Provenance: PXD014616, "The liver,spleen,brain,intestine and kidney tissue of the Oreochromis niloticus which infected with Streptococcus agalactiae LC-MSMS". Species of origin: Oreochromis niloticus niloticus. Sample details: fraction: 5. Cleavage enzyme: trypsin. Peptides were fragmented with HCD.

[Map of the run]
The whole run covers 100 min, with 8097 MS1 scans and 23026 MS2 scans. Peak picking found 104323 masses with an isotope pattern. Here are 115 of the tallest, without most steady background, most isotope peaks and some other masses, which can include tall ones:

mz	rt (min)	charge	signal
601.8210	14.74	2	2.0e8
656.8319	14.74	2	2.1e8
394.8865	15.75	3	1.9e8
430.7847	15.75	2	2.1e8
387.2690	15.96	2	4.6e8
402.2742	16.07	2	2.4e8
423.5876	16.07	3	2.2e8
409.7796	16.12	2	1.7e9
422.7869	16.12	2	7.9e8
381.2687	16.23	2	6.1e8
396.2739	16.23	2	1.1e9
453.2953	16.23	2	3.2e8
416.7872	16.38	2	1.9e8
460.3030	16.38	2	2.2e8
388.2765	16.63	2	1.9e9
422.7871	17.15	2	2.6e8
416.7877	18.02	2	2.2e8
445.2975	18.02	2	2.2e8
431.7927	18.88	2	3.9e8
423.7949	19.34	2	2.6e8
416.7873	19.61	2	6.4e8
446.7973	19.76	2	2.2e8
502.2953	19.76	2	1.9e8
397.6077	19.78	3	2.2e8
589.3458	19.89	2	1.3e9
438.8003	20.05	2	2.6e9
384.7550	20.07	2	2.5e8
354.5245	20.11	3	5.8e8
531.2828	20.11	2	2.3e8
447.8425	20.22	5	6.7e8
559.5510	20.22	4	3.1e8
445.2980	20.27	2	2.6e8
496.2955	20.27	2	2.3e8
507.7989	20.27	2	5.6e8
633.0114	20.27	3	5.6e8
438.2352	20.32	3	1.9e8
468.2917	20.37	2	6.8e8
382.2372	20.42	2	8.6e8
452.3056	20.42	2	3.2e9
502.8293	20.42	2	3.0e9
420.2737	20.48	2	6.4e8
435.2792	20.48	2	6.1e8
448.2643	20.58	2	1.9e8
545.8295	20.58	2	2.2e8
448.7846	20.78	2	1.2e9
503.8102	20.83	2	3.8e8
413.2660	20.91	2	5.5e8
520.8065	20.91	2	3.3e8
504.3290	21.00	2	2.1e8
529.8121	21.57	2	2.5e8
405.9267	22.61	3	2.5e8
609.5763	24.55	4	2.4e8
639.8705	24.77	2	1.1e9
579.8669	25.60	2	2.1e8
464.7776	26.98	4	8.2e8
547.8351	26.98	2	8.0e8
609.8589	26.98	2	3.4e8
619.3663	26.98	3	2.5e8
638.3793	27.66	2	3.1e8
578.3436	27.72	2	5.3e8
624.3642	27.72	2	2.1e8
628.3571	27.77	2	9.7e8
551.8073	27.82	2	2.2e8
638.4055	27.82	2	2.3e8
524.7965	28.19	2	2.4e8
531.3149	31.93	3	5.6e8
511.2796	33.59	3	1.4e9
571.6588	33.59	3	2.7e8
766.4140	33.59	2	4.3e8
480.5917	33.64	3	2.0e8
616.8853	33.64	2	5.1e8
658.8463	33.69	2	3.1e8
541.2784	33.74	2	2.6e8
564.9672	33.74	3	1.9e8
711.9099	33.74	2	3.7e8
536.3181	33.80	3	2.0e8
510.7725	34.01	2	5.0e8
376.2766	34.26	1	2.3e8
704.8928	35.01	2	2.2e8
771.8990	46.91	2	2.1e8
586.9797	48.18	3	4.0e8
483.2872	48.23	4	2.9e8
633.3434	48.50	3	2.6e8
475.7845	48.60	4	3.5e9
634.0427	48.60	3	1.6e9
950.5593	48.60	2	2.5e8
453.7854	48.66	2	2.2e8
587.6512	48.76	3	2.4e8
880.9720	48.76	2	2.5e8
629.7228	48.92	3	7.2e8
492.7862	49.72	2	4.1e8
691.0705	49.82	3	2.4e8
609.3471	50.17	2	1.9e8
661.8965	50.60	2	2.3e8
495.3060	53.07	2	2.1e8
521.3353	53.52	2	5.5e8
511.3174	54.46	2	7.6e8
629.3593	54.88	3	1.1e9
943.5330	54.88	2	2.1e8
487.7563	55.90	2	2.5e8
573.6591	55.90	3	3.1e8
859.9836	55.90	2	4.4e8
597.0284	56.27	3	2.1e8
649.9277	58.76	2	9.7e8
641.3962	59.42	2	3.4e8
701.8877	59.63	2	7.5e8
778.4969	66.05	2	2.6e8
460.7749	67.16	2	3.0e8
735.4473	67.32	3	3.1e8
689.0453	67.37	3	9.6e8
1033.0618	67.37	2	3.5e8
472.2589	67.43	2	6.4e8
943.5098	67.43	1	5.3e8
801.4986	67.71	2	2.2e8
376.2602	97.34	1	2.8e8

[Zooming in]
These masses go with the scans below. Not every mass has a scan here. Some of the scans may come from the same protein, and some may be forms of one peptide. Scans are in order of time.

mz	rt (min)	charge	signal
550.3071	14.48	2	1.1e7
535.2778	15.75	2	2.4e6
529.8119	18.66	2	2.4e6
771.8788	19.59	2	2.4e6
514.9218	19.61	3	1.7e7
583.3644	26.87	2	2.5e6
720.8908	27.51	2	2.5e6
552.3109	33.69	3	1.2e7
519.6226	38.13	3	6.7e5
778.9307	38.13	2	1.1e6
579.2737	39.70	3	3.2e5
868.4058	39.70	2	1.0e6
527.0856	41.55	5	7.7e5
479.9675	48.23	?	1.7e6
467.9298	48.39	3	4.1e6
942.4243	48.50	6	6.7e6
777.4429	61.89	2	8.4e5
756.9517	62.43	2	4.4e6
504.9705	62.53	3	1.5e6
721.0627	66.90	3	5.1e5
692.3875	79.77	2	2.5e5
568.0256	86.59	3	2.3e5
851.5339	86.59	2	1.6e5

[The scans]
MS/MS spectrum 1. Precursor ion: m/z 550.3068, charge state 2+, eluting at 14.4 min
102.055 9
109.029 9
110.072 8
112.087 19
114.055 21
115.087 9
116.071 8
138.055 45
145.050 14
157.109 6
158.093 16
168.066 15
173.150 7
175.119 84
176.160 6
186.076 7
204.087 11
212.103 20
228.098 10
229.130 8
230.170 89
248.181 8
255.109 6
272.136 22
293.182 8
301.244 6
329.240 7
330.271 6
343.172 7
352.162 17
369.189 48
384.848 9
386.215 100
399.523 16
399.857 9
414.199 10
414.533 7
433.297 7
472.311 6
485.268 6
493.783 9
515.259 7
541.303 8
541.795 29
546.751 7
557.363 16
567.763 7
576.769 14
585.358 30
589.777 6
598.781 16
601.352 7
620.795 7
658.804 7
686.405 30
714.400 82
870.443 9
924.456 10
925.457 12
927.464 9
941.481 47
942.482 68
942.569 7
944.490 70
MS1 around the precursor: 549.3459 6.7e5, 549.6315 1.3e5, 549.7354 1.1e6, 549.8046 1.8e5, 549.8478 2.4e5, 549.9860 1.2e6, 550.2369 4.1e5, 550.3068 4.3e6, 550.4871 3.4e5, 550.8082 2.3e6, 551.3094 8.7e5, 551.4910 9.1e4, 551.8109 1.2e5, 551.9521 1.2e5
Hits: {"[Acetyl]-ANK[TMT6plex]EPNR": "confident, 98%"}
From: Prohibitin (PHB2, I3JLJ6)
Fragment matches:
* 102.055 = Imm-E
* 112.087 = Imm-R-NH3
* 114.055 = b1
* 157.109 = y1-H2O
* 158.093 = y1-NH3
* 175.119 = y1
* 228.098 = b2
* 230.170 = cleaved tag
* 272.136 = y2-NH3
* 369.189 = y3-NH3
* 386.215 = y3
* 485.268 = y6-NH3++
* 493.783 = y6++
* 515.259 = y4
* 541.303 = precursor-H2O++
* 541.795 = precursor-NH3++
* 557.363 = a3
* 585.358 = b3
* 601.352 = internal NK[TMT6plex]E
* 686.405 = a4
* 714.400 = b4

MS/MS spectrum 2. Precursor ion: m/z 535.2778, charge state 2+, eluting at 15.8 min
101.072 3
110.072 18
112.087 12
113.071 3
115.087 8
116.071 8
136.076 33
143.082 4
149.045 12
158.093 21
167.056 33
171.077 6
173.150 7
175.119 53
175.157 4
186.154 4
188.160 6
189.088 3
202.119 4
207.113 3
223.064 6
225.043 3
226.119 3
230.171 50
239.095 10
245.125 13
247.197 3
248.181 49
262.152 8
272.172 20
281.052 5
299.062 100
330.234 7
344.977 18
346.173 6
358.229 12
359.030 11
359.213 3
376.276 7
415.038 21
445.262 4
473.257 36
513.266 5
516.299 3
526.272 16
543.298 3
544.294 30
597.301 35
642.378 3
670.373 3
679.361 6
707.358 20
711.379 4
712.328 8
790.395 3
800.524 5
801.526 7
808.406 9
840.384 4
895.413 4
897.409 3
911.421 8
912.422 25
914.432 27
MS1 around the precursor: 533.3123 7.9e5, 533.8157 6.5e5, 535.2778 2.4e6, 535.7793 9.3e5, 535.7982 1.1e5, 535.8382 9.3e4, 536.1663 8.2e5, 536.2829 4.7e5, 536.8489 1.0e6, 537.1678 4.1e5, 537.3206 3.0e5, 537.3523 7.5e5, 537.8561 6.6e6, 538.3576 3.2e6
Hits: {"[TMT6plex]-QDAYTSR": "probable, 85%"}
From: Spliceosome associated factor 1, recruiter of U4/U6.U5 tri-snRNP (SART1, I3KZN8)
Fragment matches:
* 101.072 = Imm-Q
* 112.087 = Imm-R-NH3
* 136.076 = Imm-Y
* 158.093 = y1-NH3
* 175.119 = y1
* 230.171 = cleaved tag
* 245.125 = y2-NH3
* 262.152 = y2
* 330.234 = a1
* 346.173 = y3-NH3
* 358.229 = b1
* 445.262 = a2
* 473.257 = b2
* 516.299 = a3
* 544.294 = b3
* 597.301 = y5
* 679.361 = a4
* 707.358 = b4
* 712.328 = y6
* 790.395 = b5-H2O
* 808.406 = b5

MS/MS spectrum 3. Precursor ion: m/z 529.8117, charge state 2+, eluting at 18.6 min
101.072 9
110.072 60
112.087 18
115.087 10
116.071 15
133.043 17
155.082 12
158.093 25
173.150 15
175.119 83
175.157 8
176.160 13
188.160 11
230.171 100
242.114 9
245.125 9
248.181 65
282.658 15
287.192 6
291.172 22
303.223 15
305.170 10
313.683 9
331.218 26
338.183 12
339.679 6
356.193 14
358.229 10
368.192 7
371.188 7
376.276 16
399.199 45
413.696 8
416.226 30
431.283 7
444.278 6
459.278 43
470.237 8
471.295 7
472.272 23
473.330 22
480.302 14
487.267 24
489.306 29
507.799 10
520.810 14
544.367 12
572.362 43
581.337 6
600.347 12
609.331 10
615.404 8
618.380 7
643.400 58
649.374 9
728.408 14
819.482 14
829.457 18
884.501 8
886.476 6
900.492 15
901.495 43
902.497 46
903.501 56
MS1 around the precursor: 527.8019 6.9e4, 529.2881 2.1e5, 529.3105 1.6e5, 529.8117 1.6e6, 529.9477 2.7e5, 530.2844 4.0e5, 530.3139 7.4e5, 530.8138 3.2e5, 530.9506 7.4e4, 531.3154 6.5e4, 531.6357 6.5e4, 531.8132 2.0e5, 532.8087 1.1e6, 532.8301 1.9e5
Hits: {"[TMT6plex]-TQIAPGSR": "confident, 98%"}
From: Peptidyl-tRNA hydrolase 2, mitochondrial (PTRH2, I3KXN3)
Fragment matches:
* 101.072 = Imm-Q
* 112.087 = Imm-R-NH3
* 158.093 = y1-NH3
* 175.119 = y1
* 230.171 = cleaved tag
* 242.114 = internal PGS
* 245.125 = y2-NH3
* 303.223 = a1
* 331.218 = b1
* 356.193 = y7-NH3++
* 399.199 = y4-NH3
* 416.226 = y4
* 431.283 = a2
* 459.278 = b2
* 470.237 = y5-NH3
* 487.267 = y5
* 520.810 = precursor-H2O++
* 544.367 = a3
* 572.362 = b3
* 600.347 = y6
* 615.404 = a4
* 643.400 = b4
* 728.408 = y7
* 884.501 = b7

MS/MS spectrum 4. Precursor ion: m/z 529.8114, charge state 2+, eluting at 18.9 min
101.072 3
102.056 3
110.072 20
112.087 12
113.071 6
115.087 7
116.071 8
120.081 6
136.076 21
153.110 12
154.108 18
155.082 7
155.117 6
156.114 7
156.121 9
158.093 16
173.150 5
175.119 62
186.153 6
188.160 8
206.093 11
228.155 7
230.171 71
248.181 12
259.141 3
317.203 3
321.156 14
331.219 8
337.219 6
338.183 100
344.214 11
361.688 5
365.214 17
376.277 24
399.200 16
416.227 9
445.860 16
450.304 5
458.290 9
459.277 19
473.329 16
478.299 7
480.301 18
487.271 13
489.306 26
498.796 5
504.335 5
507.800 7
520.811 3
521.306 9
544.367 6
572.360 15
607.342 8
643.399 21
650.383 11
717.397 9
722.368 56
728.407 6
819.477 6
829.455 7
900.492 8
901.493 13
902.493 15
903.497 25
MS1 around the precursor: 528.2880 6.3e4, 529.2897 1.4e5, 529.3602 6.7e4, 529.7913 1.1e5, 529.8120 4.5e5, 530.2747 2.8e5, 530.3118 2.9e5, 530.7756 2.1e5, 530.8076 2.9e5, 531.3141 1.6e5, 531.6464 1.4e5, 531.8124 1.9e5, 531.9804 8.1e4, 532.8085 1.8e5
Same precursor as scan 3 and at about the same time. Shared peaks include scan 3's b1, b2, b3, b4, y1, y4 and y7.
Hits: {"[TMT6plex]-TQIAPGSR": "confident, 98%"}
From: Peptidyl-tRNA hydrolase 2, mitochondrial (PTRH2, I3KXN3)
Fragment matches:
* 101.072 = Imm-Q
* 112.087 = Imm-R-NH3
* 158.093 = y1-NH3
* 175.119 = y1
* 230.171 = cleaved tag
* 331.219 = b1
* 399.200 = y4-NH3
* 416.227 = y4
* 459.277 = b2
* 520.811 = precursor-H2O++
* 544.367 = a3
* 572.360 = b3
* 643.399 = b4
* 728.407 = y7

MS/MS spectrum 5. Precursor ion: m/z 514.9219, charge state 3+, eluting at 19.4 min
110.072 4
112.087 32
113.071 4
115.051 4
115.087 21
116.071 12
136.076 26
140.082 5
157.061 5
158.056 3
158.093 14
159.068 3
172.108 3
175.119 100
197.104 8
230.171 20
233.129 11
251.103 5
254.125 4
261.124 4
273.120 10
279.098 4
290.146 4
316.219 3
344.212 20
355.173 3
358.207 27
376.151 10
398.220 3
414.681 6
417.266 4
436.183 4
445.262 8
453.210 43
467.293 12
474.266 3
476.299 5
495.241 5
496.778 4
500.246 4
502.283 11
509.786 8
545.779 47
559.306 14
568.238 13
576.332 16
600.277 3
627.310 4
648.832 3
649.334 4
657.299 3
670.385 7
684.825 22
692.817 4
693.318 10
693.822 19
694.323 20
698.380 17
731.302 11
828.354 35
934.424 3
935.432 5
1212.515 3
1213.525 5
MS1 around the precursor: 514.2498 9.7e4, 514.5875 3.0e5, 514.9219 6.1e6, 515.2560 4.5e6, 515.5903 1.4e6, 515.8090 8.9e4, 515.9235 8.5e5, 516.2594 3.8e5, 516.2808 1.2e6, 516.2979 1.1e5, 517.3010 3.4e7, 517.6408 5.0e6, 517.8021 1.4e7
Hits: {"[TMT6plex]-NTGGRPYDYDR": "confident, 99%"}
From: Heterogeneous nuclear ribonucleoprotein A1a (hnrnpa1b, I3K2T0)
Fragment matches:
* 112.087 = Imm-R-NH3
* 115.051 = internal GG
* 136.076 = Imm-Y
* 158.093 = y1-NH3
* 175.119 = y1
* 230.171 = cleaved tag
* 233.129 = internal PY-CO
* 251.103 = internal YD-CO
* 261.124 = internal PY
* 273.120 = y2-NH3
* 279.098 = internal YD
* 290.146 = y2
* 316.219 = a1
* 344.212 = b1
* 358.207 = b5++
* 376.151 = internal PYD
* 398.220 = b6-NH3++
* 414.681 = y6++
* 417.266 = a2
* 436.183 = y3-NH3
* 445.262 = b2
* 453.210 = y3
* 502.283 = b3
* 545.779 = b8++
* 559.306 = b4
* 568.238 = y4
* 600.277 = y10++
* 627.310 = b9++
* 684.825 = b10++
* 698.380 = b5-NH3
* 731.302 = y5
* 828.354 = y6

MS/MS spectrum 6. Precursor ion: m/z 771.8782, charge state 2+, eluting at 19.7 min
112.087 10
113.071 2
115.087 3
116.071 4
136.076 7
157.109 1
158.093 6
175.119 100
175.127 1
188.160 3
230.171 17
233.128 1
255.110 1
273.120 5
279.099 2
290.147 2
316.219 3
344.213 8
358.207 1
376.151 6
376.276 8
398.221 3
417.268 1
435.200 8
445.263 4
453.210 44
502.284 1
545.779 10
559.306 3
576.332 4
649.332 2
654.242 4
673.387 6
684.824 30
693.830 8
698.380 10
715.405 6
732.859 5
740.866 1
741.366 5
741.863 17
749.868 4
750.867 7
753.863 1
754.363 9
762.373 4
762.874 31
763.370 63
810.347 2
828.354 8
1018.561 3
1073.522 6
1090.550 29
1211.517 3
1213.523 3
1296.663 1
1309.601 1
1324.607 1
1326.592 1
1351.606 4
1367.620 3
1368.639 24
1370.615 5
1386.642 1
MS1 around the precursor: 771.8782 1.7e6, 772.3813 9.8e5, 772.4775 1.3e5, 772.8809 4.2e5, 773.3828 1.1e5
Same neutral mass as scan 5, at another charge and at about the same time. Shared peaks include scan 5's b4, b5++, b8++, b10++, y1, y2, y3 and y6.
Hits: {"[TMT6plex]-NTGGRPYDYDR": "confident, 99%"}
From: Heterogeneous nuclear ribonucleoprotein A1a (hnrnpa1b, I3K2T0)
Fragment matches:
* 112.087 = Imm-R-NH3
* 136.076 = Imm-Y
* 157.109 = y1-H2O
* 158.093 = y1-NH3
* 175.119 = y1
* 230.171 = cleaved tag
* 273.120 = y2-NH3
* 279.099 = internal YD
* 290.147 = y2
* 316.219 = a1
* 344.213 = b1
* 358.207 = b5++
* 376.151 = internal PYD
* 398.221 = b6-NH3++
* 417.268 = a2
* 435.200 = y3-H2O
* 445.263 = b2
* 453.210 = y3
* 502.284 = b3
* 545.779 = b8++
* 559.306 = b4
* 654.242 = internal PYDYD
* 684.824 = b10++
* 698.380 = b5-NH3
* 715.405 = b5
* 762.874 = precursor-H2O++
* 763.370 = precursor-NH3++
* 810.347 = y6-H2O
* 828.354 = y6
* 1073.522 = b8-NH3
* 1090.550 = b8
* 1351.606 = b10-NH3
* 1368.639 = b10

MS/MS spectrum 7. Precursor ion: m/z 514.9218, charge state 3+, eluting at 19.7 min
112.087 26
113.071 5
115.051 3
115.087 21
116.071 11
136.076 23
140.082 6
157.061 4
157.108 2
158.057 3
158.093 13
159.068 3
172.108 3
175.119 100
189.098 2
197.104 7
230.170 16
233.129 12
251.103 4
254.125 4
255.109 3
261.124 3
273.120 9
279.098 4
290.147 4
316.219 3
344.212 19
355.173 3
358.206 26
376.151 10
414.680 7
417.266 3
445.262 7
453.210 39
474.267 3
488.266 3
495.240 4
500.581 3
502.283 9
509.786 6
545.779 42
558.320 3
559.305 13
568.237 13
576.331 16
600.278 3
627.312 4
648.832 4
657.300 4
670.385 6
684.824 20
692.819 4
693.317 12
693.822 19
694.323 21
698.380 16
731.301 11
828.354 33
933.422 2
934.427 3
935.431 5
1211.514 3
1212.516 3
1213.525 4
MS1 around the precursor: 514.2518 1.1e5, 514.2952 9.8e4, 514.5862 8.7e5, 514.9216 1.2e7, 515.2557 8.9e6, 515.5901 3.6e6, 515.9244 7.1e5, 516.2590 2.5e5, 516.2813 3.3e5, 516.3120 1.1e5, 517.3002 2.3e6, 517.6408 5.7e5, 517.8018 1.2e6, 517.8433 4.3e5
The same precursor as scan 5 and at about the same time. The peaks in common include scan 5's y1, y2, y3, y4, y5, y6, y6++ and y10++.
Hits: {"[TMT6plex]-NTGGRPYDYDR": "confident, 99%"}
From: Heterogeneous nuclear ribonucleoprotein A1a (hnrnpa1b, I3K2T0)
Fragment matches:
* 112.087 = Imm-R-NH3
* 115.051 = internal GG
* 136.076 = Imm-Y
* 157.108 = y1-H2O
* 158.093 = y1-NH3
* 175.119 = y1
* 230.170 = cleaved tag
* 233.129 = internal PY-CO
* 251.103 = internal YD-CO
* 261.124 = internal PY
* 273.120 = y2-NH3
* 279.098 = internal YD
* 290.147 = y2
* 316.219 = a1
* 344.212 = b1
* 358.206 = b5++
* 376.151 = internal PYD
* 414.680 = y6++
* 417.266 = a2
* 445.262 = b2
* 453.210 = y3
* 488.266 = b7++
* 502.283 = b3
* 545.779 = b8++
* 559.305 = b4
* 568.237 = y4
* 600.278 = y10++
* 627.312 = b9++
* 684.824 = b10++
* 698.380 = b5-NH3
* 731.301 = y5
* 828.354 = y6

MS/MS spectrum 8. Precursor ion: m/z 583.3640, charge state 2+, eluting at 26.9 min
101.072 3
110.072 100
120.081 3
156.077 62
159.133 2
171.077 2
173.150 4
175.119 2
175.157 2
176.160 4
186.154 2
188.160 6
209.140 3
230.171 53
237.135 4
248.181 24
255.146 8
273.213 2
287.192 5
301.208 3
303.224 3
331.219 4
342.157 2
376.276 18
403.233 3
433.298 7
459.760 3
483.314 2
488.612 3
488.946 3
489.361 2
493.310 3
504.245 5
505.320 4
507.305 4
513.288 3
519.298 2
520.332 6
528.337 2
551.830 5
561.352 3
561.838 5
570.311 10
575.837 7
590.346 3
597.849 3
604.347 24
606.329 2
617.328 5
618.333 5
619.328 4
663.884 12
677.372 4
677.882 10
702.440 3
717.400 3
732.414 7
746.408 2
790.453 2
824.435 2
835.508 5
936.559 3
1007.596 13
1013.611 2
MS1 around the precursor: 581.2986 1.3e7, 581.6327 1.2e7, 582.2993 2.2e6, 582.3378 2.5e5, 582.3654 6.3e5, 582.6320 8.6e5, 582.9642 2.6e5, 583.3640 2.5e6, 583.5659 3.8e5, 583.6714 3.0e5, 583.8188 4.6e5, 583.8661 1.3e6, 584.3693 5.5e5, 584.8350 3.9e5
Hits: {"[TMT6plex]-TTSSALK[TMT6plex]": "probable, 90%"}
From: Phosphatidylinositol-4-phosphate 5-kinase type 1 gamma (PIP5K1C, A0A669DTI9)
Fragment matches:
* 230.171 = cleaved tag
* 303.224 = a1
* 331.219 = b1
* 376.276 = y1
* 489.361 = y2
* 519.298 = b3
* 606.329 = b4
* 677.372 = b5
* 790.453 = b6
* 835.508 = y6

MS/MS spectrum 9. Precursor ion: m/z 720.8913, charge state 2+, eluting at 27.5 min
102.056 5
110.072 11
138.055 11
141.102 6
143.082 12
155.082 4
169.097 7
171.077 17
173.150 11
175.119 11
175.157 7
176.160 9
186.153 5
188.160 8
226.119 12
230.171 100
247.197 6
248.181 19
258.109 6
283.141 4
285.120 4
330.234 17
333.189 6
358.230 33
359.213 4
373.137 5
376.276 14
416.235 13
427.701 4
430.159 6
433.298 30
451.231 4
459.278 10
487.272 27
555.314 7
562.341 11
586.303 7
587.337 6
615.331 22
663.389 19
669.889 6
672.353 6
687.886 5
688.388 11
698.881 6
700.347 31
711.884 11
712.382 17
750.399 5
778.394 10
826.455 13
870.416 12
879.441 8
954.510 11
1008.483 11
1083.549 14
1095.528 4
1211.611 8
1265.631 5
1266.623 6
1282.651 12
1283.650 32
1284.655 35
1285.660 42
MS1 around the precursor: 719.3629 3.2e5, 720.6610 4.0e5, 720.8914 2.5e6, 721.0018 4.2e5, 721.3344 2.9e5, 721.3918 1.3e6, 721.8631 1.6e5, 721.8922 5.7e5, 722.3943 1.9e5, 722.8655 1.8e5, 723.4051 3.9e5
Hits: {"[TMT6plex]-QEQYTEGK[TMT6plex]": "confident, 99%"}
From: Symplekin scaffold protein (SYMPK, I3KJ78)
Fragment matches:
* 102.056 = Imm-E
* 230.171 = cleaved tag
* 330.234 = a1
* 358.230 = b1
* 376.276 = y1
* 433.298 = y2
* 459.278 = a2
* 487.272 = b2
* 562.341 = y3
* 587.337 = a3
* 615.331 = b3
* 663.389 = y4
* 711.884 = precursor-H2O++
* 712.382 = precursor-NH3++
* 750.399 = a4
* 778.394 = b4
* 826.455 = y5
* 879.441 = b5
* 954.510 = y6
* 1008.483 = b6
* 1083.549 = y7

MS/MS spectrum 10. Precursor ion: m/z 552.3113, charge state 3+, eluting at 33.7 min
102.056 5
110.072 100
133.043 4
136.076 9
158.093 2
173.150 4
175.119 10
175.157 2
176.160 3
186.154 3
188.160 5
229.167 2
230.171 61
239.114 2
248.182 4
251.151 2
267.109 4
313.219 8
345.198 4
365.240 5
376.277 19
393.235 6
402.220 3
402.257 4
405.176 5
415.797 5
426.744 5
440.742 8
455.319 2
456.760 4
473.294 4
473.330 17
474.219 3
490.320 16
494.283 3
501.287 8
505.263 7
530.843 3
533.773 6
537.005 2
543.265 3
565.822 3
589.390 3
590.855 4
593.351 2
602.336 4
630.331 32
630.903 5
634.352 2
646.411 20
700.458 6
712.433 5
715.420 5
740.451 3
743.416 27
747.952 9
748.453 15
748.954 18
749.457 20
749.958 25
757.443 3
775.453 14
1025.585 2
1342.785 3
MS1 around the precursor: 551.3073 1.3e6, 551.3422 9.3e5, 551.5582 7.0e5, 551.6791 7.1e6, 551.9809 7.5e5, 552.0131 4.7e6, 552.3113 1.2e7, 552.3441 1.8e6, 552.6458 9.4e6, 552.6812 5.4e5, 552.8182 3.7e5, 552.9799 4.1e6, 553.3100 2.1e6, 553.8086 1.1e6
Hits: {"[TMT6plex]-DGVELHEGVNK[TMT6plex]": "probable, 85%", "[TMT6plex]-DGVEIHEGVNK[TMT6plex]": "unlikely, 15%"}
From: Ig-like domain-containing protein (A0A669ELJ9)
Fragment matches, assuming the first:
* 102.056 = Imm-E
* 110.072 = Imm-H
* 230.171 = cleaved tag
* 239.114 = internal HE-CO
* 251.151 = internal LH
* 267.109 = internal HE
* 345.198 = b1
* 376.277 = y1
* 402.220 = b2
* 440.742 = b6++
* 456.760 = y6++
* 473.294 = a3
* 490.320 = y2
* 501.287 = b3
* 505.263 = b7++
* 533.773 = b8++
* 589.390 = y3
* 602.336 = a4
* 630.331 = b4
* 646.411 = y4
* 715.420 = a5
* 743.416 = b5
* 757.443 = y5-H2O
* 775.453 = y5

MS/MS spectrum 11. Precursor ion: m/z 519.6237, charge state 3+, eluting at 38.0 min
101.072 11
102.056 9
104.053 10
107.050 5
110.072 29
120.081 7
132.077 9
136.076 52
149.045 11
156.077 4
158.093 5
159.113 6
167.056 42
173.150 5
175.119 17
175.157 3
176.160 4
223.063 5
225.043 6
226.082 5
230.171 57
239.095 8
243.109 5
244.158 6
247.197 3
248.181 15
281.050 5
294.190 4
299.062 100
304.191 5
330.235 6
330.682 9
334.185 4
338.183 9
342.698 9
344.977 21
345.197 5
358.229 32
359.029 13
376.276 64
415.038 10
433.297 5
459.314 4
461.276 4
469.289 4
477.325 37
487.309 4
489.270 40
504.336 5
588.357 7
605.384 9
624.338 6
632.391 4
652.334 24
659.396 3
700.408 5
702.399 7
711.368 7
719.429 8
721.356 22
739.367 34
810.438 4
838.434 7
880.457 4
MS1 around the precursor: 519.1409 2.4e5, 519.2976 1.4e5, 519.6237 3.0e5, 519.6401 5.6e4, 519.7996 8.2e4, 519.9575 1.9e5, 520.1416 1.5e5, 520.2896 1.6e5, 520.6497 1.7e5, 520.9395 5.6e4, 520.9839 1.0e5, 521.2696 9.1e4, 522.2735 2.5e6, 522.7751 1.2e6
Hits: {"[TMT6plex]-QMYSVNQTK[TMT6plex]": "confident, 99%"}
From: 1-phosphatidylinositol 4,5-bisphosphate phosphodiesterase gamma (plcg2, I3JX91)
Fragment matches:
* 101.072 = Imm-Q
* 104.053 = Imm-M
* 136.076 = Imm-Y
* 230.171 = cleaved tag
* 243.109 = internal NQ
* 294.190 = y3-H2O++
* 330.235 = a1
* 358.229 = b1
* 376.276 = y1
* 459.314 = y2-H2O
* 461.276 = a2
* 477.325 = y2
* 489.270 = b2
* 588.357 = y3-NH3
* 605.384 = y3
* 624.338 = a3
* 652.334 = b3
* 702.399 = y4-NH3
* 711.368 = a4
* 719.429 = y4
* 721.356 = b4-H2O
* 739.367 = b4
* 810.438 = a5
* 838.434 = b5

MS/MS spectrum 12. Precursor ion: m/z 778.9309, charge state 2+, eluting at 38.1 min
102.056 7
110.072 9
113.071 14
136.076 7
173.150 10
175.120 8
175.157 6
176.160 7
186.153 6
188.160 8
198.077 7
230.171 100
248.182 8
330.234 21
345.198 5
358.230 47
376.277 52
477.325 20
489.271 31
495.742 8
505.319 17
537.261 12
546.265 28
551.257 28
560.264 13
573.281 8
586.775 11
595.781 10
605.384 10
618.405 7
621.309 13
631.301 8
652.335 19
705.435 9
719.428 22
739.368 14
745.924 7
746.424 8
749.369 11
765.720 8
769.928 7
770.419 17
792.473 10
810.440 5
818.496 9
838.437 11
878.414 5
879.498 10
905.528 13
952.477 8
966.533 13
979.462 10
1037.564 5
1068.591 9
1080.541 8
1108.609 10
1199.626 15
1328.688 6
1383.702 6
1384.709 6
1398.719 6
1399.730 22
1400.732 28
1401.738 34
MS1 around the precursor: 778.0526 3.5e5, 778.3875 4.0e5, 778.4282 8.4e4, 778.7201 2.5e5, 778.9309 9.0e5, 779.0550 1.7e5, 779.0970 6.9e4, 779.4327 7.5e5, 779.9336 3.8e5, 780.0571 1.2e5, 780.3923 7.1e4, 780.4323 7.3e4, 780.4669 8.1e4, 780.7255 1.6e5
The same neutral mass as scan 11, in a different charge state and at about the same time. The peaks in common include scan 11's b2, b3, b4, b5, y1, y2, y3 and y4.
Hits: {"[TMT6plex]-QMYSVNQTK[TMT6plex]": "confident, 99%"}
From: 1-phosphatidylinositol 4,5-bisphosphate phosphodiesterase gamma (plcg2, I3JX91)
Fragment matches:
* 136.076 = Imm-Y
* 230.171 = cleaved tag
* 330.234 = a1
* 358.230 = b1
* 376.277 = y1
* 477.325 = y2
* 489.271 = b2
* 605.384 = y3
* 652.335 = b3
* 719.428 = y4
* 739.368 = b4
* 769.928 = precursor-H2O++
* 770.419 = precursor-NH3++
* 810.440 = a5
* 818.496 = y5
* 838.437 = b5
* 905.528 = y6
* 952.477 = b6
* 1068.591 = y7
* 1080.541 = b7
* 1199.626 = y8

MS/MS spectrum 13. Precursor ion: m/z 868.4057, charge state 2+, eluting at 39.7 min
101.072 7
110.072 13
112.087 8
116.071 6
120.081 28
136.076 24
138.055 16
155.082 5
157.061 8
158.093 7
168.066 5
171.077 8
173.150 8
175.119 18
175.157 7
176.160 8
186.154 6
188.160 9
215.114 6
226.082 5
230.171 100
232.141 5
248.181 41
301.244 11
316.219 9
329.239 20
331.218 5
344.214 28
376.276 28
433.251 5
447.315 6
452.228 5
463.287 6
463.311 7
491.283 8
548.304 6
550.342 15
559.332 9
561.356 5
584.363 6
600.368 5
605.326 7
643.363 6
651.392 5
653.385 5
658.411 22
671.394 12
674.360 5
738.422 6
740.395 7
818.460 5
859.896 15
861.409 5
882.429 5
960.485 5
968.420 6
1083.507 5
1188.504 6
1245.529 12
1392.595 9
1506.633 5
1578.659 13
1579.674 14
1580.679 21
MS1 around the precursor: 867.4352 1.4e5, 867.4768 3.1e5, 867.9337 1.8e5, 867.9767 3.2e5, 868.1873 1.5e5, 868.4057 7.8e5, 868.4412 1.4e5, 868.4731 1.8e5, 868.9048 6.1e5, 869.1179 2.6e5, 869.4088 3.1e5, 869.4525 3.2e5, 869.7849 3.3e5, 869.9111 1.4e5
Hits: {"[TMT6plex]-NFGGYGGSNNSGYGR": "confident, 99%"}
From: Heterogeneous nuclear ribonucleoprotein A1a (hnrnpa1b, I3K2T0)
Fragment matches:
* 112.087 = Imm-R-NH3
* 120.081 = Imm-F
* 136.076 = Imm-Y
* 158.093 = y1-NH3
* 175.119 = y1
* 215.114 = y2-NH3
* 230.171 = cleaved tag
* 232.141 = y2
* 316.219 = a1
* 344.214 = b1
* 452.228 = y4
* 463.287 = a2
* 491.283 = b2
* 548.304 = b3
* 605.326 = b4
* 859.896 = precursor-NH3++
* 882.429 = b7
* 968.420 = y10
* 1083.507 = b9
* 1188.504 = y12
* 1245.529 = y13
* 1392.595 = y14

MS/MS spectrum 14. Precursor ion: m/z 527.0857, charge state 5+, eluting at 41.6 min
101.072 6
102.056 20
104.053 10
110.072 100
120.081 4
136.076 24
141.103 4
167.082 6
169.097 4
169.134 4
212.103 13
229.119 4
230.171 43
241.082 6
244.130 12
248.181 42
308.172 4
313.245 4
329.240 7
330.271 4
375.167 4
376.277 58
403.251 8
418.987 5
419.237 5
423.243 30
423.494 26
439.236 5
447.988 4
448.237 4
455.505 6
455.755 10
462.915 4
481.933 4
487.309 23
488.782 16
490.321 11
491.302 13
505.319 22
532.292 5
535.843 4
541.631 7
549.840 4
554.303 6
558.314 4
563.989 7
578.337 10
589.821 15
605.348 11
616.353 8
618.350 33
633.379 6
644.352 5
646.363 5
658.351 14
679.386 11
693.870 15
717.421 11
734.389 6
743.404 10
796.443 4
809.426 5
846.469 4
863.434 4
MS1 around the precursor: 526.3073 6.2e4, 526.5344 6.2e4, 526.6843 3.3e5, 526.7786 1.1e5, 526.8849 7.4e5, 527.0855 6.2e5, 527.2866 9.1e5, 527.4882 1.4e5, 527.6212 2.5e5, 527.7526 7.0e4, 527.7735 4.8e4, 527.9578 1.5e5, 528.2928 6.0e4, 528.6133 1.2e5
Hits: unassigned

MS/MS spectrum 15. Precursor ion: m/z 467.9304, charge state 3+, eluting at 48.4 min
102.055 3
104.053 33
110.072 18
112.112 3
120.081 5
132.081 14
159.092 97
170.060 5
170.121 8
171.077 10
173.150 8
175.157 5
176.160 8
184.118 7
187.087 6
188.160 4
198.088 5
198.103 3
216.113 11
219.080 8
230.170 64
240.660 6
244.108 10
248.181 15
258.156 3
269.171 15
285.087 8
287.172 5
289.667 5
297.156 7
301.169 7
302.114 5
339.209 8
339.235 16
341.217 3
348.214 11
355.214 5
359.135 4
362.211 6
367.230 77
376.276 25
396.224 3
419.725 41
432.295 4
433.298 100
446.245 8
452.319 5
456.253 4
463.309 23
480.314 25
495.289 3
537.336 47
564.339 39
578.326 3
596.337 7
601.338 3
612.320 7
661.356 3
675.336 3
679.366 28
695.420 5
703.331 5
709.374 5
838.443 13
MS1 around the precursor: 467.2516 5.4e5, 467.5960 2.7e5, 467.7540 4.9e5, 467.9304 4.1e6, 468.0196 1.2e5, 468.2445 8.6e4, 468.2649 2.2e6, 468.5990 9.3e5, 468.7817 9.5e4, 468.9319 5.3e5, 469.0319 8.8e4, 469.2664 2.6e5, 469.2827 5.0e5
Hits: {"[TMT6plex]-HLGWDMGK[TMT6plex]": "confident, 99%"}
From: Succinate dehydrogenase cytochrome b560 subunit, mitochondrial (sdhc, A0A669DC61)
Fragment matches:
* 104.053 = Imm-M
* 110.072 = Imm-H
* 159.092 = Imm-W
* 184.118 = b1++
* 216.113 = internal GW-CO
* 230.170 = cleaved tag
* 240.660 = b2++
* 244.108 = internal GW
* 269.171 = b3++
* 302.114 = internal WD
* 339.235 = a1
* 359.135 = internal GWD
* 362.211 = b4++
* 367.230 = b1
* 376.276 = y1
* 419.725 = b5++
* 433.298 = y2
* 452.319 = a2
* 480.314 = b2
* 537.336 = b3
* 564.339 = y3
* 661.356 = y4-H2O
* 679.366 = y4
* 838.443 = b5

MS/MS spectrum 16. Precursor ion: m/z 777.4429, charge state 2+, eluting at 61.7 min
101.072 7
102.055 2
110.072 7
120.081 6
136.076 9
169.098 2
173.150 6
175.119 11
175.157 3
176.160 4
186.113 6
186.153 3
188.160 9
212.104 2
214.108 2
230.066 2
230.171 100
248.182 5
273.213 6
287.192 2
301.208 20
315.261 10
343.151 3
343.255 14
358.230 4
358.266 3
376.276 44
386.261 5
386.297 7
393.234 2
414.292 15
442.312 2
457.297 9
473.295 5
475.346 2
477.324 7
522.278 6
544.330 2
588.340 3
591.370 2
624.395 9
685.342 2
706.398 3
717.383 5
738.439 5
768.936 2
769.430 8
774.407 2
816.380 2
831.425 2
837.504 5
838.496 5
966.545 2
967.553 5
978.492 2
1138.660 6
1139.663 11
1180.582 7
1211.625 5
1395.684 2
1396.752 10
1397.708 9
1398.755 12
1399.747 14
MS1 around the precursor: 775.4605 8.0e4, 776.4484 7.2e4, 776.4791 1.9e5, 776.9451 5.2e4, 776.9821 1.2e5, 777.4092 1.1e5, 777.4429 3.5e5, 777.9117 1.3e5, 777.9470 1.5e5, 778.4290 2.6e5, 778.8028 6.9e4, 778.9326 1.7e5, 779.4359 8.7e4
Hits: {"[TMT6plex]-INMEGGFTVK[TMT6plex]": "confident, 99%"}
From: 1-phosphatidylinositol 4,5-bisphosphate phosphodiesterase gamma (plcg2, I3JX91)
Fragment matches:
* 102.055 = Imm-E
* 120.081 = Imm-F
* 230.171 = cleaved tag
* 315.261 = a1
* 343.255 = b1
* 358.266 = y1-H2O
* 376.276 = y1
* 457.297 = b2
* 475.346 = y2
* 588.340 = b3
* 717.383 = b4
* 768.936 = precursor-NH3++
* 774.407 = b5
* 831.425 = b6
* 837.504 = y6
* 966.545 = y7
* 978.492 = b7
* 1211.625 = y9

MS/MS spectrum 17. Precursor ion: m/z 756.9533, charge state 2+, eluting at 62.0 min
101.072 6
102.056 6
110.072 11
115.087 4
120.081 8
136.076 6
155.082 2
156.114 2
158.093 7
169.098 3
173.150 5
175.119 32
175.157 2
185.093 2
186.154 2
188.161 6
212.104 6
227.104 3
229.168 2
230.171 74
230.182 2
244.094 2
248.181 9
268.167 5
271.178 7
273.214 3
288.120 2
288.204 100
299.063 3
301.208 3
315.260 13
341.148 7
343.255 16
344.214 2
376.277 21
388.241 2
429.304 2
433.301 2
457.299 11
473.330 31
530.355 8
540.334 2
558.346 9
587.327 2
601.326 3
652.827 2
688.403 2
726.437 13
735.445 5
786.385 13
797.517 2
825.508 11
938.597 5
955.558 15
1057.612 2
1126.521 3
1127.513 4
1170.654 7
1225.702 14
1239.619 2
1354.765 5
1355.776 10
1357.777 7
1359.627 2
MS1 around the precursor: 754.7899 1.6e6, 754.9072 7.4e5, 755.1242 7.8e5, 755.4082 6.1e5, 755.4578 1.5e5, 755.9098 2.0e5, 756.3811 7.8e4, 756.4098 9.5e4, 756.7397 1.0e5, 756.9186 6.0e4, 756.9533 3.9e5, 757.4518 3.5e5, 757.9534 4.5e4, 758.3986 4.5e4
Hits: {"[TMT6plex]-INTPAVITADLR": "confident, 99%"}
From: Electron transfer flavoprotein subunit beta (ETFB, A0A669ER09)
Fragment matches:
* 158.093 = y1-NH3
* 169.098 = internal PA
* 175.119 = y1
* 230.171 = cleaved tag
* 268.167 = internal PAV
* 271.178 = y2-NH3
* 288.120 = internal TAD
* 288.204 = y2
* 315.260 = a1
* 343.255 = b1
* 429.304 = a2
* 457.299 = b2
* 530.355 = a3
* 540.334 = b3-H2O
* 558.346 = b3
* 688.403 = y6
* 726.437 = b5
* 825.508 = b6
* 938.597 = b7
* 955.558 = y9
* 1170.654 = y11
* 1225.702 = b10

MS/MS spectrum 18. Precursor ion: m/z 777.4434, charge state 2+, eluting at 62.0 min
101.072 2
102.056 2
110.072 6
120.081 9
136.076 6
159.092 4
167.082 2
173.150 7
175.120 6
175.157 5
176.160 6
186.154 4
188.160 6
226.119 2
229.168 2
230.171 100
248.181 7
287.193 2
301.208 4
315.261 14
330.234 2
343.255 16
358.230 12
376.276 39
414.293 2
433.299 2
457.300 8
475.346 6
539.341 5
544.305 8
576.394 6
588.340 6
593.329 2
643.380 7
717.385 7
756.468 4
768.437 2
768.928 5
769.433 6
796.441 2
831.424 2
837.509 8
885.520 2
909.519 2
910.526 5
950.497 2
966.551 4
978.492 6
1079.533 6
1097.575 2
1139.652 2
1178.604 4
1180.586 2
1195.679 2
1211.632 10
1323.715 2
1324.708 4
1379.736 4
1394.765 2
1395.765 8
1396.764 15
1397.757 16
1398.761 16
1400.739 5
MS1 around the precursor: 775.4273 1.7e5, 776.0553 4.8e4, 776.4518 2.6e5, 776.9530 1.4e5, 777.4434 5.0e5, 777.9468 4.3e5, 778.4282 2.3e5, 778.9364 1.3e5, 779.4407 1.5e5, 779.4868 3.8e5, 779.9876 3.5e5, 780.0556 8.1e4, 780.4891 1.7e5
The same precursor as scan 16 and at about the same time. Recurring here: that scan's b4, b6, b7, y1, y2, y6, y7 and y9.
Hits: {"[TMT6plex]-INMEGGFTVK[TMT6plex]": "confident, 99%"}
From: 1-phosphatidylinositol 4,5-bisphosphate phosphodiesterase gamma (plcg2, I3JX91)
Fragment matches:
* 102.056 = Imm-E
* 120.081 = Imm-F
* 230.171 = cleaved tag
* 315.261 = a1
* 343.255 = b1
* 376.276 = y1
* 457.300 = b2
* 475.346 = y2
* 576.394 = y3
* 588.340 = b3
* 717.385 = b4
* 768.437 = precursor-H2O++
* 768.928 = precursor-NH3++
* 769.433 = precursor-NH3++ 13C
* 831.424 = b6
* 837.509 = y6
* 950.497 = a7
* 966.551 = y7
* 978.492 = b7
* 1079.533 = b8
* 1097.575 = y8
* 1178.604 = b9
* 1211.632 = y9

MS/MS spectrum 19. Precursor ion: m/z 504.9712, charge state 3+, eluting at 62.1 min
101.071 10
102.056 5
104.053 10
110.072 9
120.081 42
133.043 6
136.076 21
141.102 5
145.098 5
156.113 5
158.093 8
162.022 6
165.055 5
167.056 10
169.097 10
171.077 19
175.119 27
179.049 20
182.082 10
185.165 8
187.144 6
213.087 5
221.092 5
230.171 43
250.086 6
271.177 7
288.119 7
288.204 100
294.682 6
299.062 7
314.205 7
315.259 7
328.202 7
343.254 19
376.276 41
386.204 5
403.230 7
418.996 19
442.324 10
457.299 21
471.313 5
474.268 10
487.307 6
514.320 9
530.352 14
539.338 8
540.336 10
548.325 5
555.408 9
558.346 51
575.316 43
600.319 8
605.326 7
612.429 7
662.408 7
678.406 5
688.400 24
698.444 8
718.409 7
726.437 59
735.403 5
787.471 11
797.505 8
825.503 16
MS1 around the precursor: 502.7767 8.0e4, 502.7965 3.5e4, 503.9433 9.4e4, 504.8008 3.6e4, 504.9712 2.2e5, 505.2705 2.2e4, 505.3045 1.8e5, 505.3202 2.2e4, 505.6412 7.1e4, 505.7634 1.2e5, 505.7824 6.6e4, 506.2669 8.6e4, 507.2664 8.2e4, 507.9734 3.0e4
Same neutral mass as scan 17, in a different charge state and at about the same time. Shared peaks include that scan's b1, b2, b3, b5, b6, y1, y2 and y6.
Hits: {"[TMT6plex]-INTPAVITADLR": "confident, 99%"}
From: Electron transfer flavoprotein subunit beta (ETFB, A0A669ER09)
Fragment matches:
* 141.102 = internal PA-CO
* 158.093 = y1-NH3
* 169.097 = internal PA
* 175.119 = y1
* 230.171 = cleaved tag
* 271.177 = y2-NH3
* 288.119 = internal TAD
* 288.204 = y2
* 315.259 = a1
* 343.254 = b1
* 386.204 = y3-NH3
* 403.230 = y3
* 457.299 = b2
* 474.268 = y4
* 530.352 = a3
* 540.336 = b3-H2O
* 558.346 = b3
* 575.316 = y5
* 688.400 = y6
* 698.444 = a5
* 726.437 = b5
* 787.471 = y7
* 797.505 = a6
* 825.503 = b6

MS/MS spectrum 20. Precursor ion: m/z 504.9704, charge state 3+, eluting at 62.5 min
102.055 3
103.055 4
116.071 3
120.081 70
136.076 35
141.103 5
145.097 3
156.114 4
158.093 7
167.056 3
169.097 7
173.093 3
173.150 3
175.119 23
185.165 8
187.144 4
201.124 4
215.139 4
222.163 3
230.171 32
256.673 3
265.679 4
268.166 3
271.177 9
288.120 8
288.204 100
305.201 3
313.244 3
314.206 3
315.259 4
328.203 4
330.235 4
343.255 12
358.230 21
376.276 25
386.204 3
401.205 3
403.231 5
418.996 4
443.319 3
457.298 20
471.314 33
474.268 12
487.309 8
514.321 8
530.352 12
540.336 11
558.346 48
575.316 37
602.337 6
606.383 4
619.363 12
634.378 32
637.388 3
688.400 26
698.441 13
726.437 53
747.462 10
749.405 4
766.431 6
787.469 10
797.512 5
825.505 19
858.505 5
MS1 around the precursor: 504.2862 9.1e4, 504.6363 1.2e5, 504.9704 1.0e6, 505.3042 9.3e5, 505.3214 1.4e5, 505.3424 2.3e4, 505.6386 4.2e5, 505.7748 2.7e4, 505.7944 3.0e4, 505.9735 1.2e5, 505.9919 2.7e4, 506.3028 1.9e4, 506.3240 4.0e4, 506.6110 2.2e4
Same precursor as scan 19 and at about the same time. Shared peaks include scan 19's b6, y1, y2, y3, y4, y5, y6 and y7.
Hits: {"[TMT6plex]-INTPAVITADLR": "confident, 99%"}
From: Electron transfer flavoprotein subunit beta (ETFB, A0A669ER09)
Fragment matches:
* 141.103 = internal PA-CO
* 145.097 = internal TA-CO
* 158.093 = y1-NH3
* 169.097 = internal PA
* 173.093 = internal TA
* 175.119 = y1
* 187.144 = internal IT-CO
* 215.139 = internal IT
* 230.171 = cleaved tag
* 268.166 = internal PAV
* 271.177 = y2-NH3
* 288.120 = internal TAD
* 288.204 = y2
* 314.206 = internal VIT
* 315.259 = a1
* 343.255 = b1
* 386.204 = y3-NH3
* 401.205 = internal ITAD
* 403.231 = y3
* 457.298 = b2
* 474.268 = y4
* 530.352 = a3
* 540.336 = b3-H2O
* 558.346 = b3
* 575.316 = y5
* 637.388 = b4-H2O
* 688.400 = y6
* 698.441 = a5
* 726.437 = b5
* 787.469 = y7
* 797.512 = a6
* 825.505 = b6
* 858.505 = y8

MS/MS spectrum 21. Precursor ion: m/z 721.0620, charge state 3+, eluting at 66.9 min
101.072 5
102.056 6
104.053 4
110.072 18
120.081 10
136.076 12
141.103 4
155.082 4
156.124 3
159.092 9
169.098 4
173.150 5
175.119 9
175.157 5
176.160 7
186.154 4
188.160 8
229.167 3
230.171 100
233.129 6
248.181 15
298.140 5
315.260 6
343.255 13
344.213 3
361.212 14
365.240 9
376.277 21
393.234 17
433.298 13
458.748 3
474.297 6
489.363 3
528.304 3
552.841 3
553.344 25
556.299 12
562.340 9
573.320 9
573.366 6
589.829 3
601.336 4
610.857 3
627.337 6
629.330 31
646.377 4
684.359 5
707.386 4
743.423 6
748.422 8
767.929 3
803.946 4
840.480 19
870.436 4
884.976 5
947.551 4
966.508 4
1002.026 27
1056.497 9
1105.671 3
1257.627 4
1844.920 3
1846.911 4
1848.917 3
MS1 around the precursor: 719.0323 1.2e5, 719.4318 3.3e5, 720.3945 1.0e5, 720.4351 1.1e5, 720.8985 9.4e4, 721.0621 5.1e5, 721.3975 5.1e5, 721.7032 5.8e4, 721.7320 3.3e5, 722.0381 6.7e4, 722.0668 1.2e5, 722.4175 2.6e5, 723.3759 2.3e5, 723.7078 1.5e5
Hits: {"[TMT6plex]-YYAGWADK[TMT6plex]WEGK[TMT6plex]": "confident, 99%"}
From: aldehyde dehydrogenase (NAD(+)) (ALDH2, A0A669CQ46)
Fragment matches:
* 102.056 = Imm-E
* 136.076 = Imm-Y
* 159.092 = Imm-W
* 230.171 = cleaved tag
* 365.240 = a1
* 376.277 = y1
* 393.234 = b1
* 433.298 = y2
* 528.304 = a2
* 553.344 = y5++
* 556.299 = b2
* 562.340 = y3
* 610.857 = y6++
* 627.337 = b3
* 646.377 = y7++
* 684.359 = b4
* 707.386 = b8++
* 748.422 = y4
* 767.929 = y9++
* 870.436 = b5
* 884.976 = y11++
* 1056.497 = b7
* 1105.671 = y5

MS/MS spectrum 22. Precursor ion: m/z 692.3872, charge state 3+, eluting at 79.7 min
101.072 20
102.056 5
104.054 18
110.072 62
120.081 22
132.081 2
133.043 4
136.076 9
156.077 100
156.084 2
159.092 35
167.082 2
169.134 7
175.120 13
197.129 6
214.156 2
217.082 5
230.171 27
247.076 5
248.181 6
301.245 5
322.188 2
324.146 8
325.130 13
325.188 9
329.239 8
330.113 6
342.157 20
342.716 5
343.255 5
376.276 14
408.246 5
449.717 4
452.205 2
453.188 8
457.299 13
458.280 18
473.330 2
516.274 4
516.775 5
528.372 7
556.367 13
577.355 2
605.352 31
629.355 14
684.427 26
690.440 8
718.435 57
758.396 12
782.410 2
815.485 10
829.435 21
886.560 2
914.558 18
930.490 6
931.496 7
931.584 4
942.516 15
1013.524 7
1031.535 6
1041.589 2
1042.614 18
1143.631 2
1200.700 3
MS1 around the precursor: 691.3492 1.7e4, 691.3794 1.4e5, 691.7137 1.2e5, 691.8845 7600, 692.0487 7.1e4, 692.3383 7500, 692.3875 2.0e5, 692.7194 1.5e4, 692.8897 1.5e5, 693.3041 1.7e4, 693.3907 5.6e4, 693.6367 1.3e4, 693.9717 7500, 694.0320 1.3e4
Hits: {"[TMT6plex]-IGGVQMDTVLAEGLHFR selected as M+3": "probable, 90%"}
From: Prohibitin (PHB2, I3JLJ6)
Fragment matches:
* 101.072 = Imm-Q
* 102.056 = Imm-E
* 104.054 = Imm-M
* 110.072 = Imm-H
* 120.081 = Imm-F
* 175.120 = y1
* 230.171 = cleaved tag
* 322.188 = y2
* 343.255 = b1
* 457.299 = b3
* 528.372 = a4
* 556.367 = b4
* 629.355 = y5
* 684.427 = b5
* 758.396 = y6
* 829.435 = y7
* 930.490 = b7
* 931.496 = b7 13C
* 942.516 = y8
* 1013.524 = b8-H2O
* 1031.535 = b8
* 1041.589 = y9

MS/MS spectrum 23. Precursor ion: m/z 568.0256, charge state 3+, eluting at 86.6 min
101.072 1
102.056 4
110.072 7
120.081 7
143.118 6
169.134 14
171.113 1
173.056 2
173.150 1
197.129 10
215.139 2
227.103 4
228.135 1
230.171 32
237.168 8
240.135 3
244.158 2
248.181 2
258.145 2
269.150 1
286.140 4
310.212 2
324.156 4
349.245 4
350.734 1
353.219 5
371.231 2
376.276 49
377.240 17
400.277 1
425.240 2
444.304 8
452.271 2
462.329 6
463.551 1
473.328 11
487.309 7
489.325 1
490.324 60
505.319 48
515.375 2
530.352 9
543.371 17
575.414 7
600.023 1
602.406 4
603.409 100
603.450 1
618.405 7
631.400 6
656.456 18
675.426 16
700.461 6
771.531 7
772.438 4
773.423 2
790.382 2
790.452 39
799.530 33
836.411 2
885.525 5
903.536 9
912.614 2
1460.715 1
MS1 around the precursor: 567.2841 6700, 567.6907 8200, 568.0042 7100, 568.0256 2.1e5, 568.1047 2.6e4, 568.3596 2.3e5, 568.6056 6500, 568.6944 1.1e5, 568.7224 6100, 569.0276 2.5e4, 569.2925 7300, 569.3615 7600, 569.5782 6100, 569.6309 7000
Hits: {"[TMT6plex]-FLIPVIN[Deamidated]GLEK[TMT6plex]": "probable, 90%"}
From: Symplekin scaffold protein (SYMPK, I3KJ78)
Fragment matches:
* 102.056 = Imm-E
* 120.081 = Imm-F
* 143.118 = internal GL-CO
* 169.134 = internal PV-CO
* 171.113 = internal GL
* 173.056 = internal N[Deamidated]G
* 197.129 = internal PV
* 230.171 = cleaved tag
* 244.158 = y2-H2O++
* 286.140 = internal IN[Deamidated]G
* 310.212 = internal IPV
* 349.245 = a1
* 376.276 = y1
* 377.240 = b1
* 425.240 = internal PVIN[Deamidated]
* 452.271 = y6++
* 462.329 = a2
* 487.309 = y2-H2O
* 490.324 = b2
* 505.319 = y2
* 575.414 = a3
* 603.409 = b3
* 618.405 = y3
* 675.426 = y4
* 700.461 = b4
* 771.531 = a5
* 772.438 = y5-H2O
* 773.423 = y5-NH3
* 790.452 = y5
* 799.530 = b5
* 885.525 = y6-H2O
* 903.536 = y6
* 912.614 = b6

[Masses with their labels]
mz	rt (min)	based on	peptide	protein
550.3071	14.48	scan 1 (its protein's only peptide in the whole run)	[Acetyl]-ANK[TMT6plex]EPNR	PHB2 (rests on one peptide)
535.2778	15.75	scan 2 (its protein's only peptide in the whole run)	[TMT6plex]-QDAYTSR	SART1 (rests on one peptide)
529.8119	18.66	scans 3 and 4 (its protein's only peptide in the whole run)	[TMT6plex]-TQIAPGSR	PTRH2 (rests on one peptide)
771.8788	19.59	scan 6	[TMT6plex]-NTGGRPYDYDR	hnrnpa1b
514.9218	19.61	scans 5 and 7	[TMT6plex]-NTGGRPYDYDR	hnrnpa1b
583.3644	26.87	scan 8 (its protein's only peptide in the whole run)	[TMT6plex]-TTSSALK[TMT6plex]	PIP5K1C (rests on one peptide)
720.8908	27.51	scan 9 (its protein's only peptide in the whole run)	[TMT6plex]-QEQYTEGK[TMT6plex]	SYMPK (rests on one peptide)
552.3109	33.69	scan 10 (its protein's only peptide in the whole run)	[TMT6plex]-DGVELHEGVNK[TMT6plex]	Ig-like domain-containing protein (A0A669ELJ9) (rests on one peptide)
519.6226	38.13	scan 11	[TMT6plex]-QMYSVNQTK[TMT6plex]	plcg2
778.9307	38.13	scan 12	[TMT6plex]-QMYSVNQTK[TMT6plex]	plcg2
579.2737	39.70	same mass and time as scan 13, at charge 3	[TMT6plex]-NFGGYGGSNNSGYGR	hnrnpa1b
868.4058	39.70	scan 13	[TMT6plex]-NFGGYGGSNNSGYGR	hnrnpa1b
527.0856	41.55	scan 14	unknown	-
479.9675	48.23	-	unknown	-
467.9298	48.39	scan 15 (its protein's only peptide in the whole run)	[TMT6plex]-HLGWDMGK[TMT6plex]	sdhc (rests on one peptide)
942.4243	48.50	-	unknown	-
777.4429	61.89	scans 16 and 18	[TMT6plex]-INMEGGFTVK[TMT6plex]	plcg2
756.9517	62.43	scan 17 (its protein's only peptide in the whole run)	[TMT6plex]-INTPAVITADLR	ETFB (rests on one peptide)
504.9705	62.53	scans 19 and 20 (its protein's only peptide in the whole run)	[TMT6plex]-INTPAVITADLR	ETFB (rests on one peptide)
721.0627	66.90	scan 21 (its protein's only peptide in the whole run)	[TMT6plex]-YYAGWADK[TMT6plex]WEGK[TMT6plex]	ALDH2 (rests on one peptide)
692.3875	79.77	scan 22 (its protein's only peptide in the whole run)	[TMT6plex]-IGGVQMDTVLAEGLHFR selected as M+3	PHB2 (rests on one peptide)
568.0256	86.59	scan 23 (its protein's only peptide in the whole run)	[TMT6plex]-FLIPVIN[Deamidated]GLEK[TMT6plex]	SYMPK (rests on one peptide)
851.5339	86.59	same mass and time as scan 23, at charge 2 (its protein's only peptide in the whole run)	[TMT6plex]-FLIPVIN[Deamidated]GLEK[TMT6plex]	SYMPK (rests on one peptide)

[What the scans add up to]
- Scans 1 and 22: 2 peptides of Prohibitin (PHB2, I3JLJ6). These scans cover residues 2-8 and 64-80 of its 313 residues.
- Scans 5, 6, 7 and 13: 2 peptides of Heterogeneous nuclear ribonucleoprotein A1a (hnrnpa1b, I3K2T0). These scans cover residues 200-210 and 314-328 of its 332 residues.
- Scans 9 and 23: 2 peptides of Symplekin scaffold protein (SYMPK, I3KJ78). These scans cover residues 339-346 and 884-894 of its 1223 residues.
- Scans 11, 12, 16 and 18: 2 peptides of 1-phosphatidylinositol 4,5-bisphosphate phosphodiesterase gamma (plcg2, I3JX91). These scans cover residues 169-177 and 476-485 of its 1270 residues.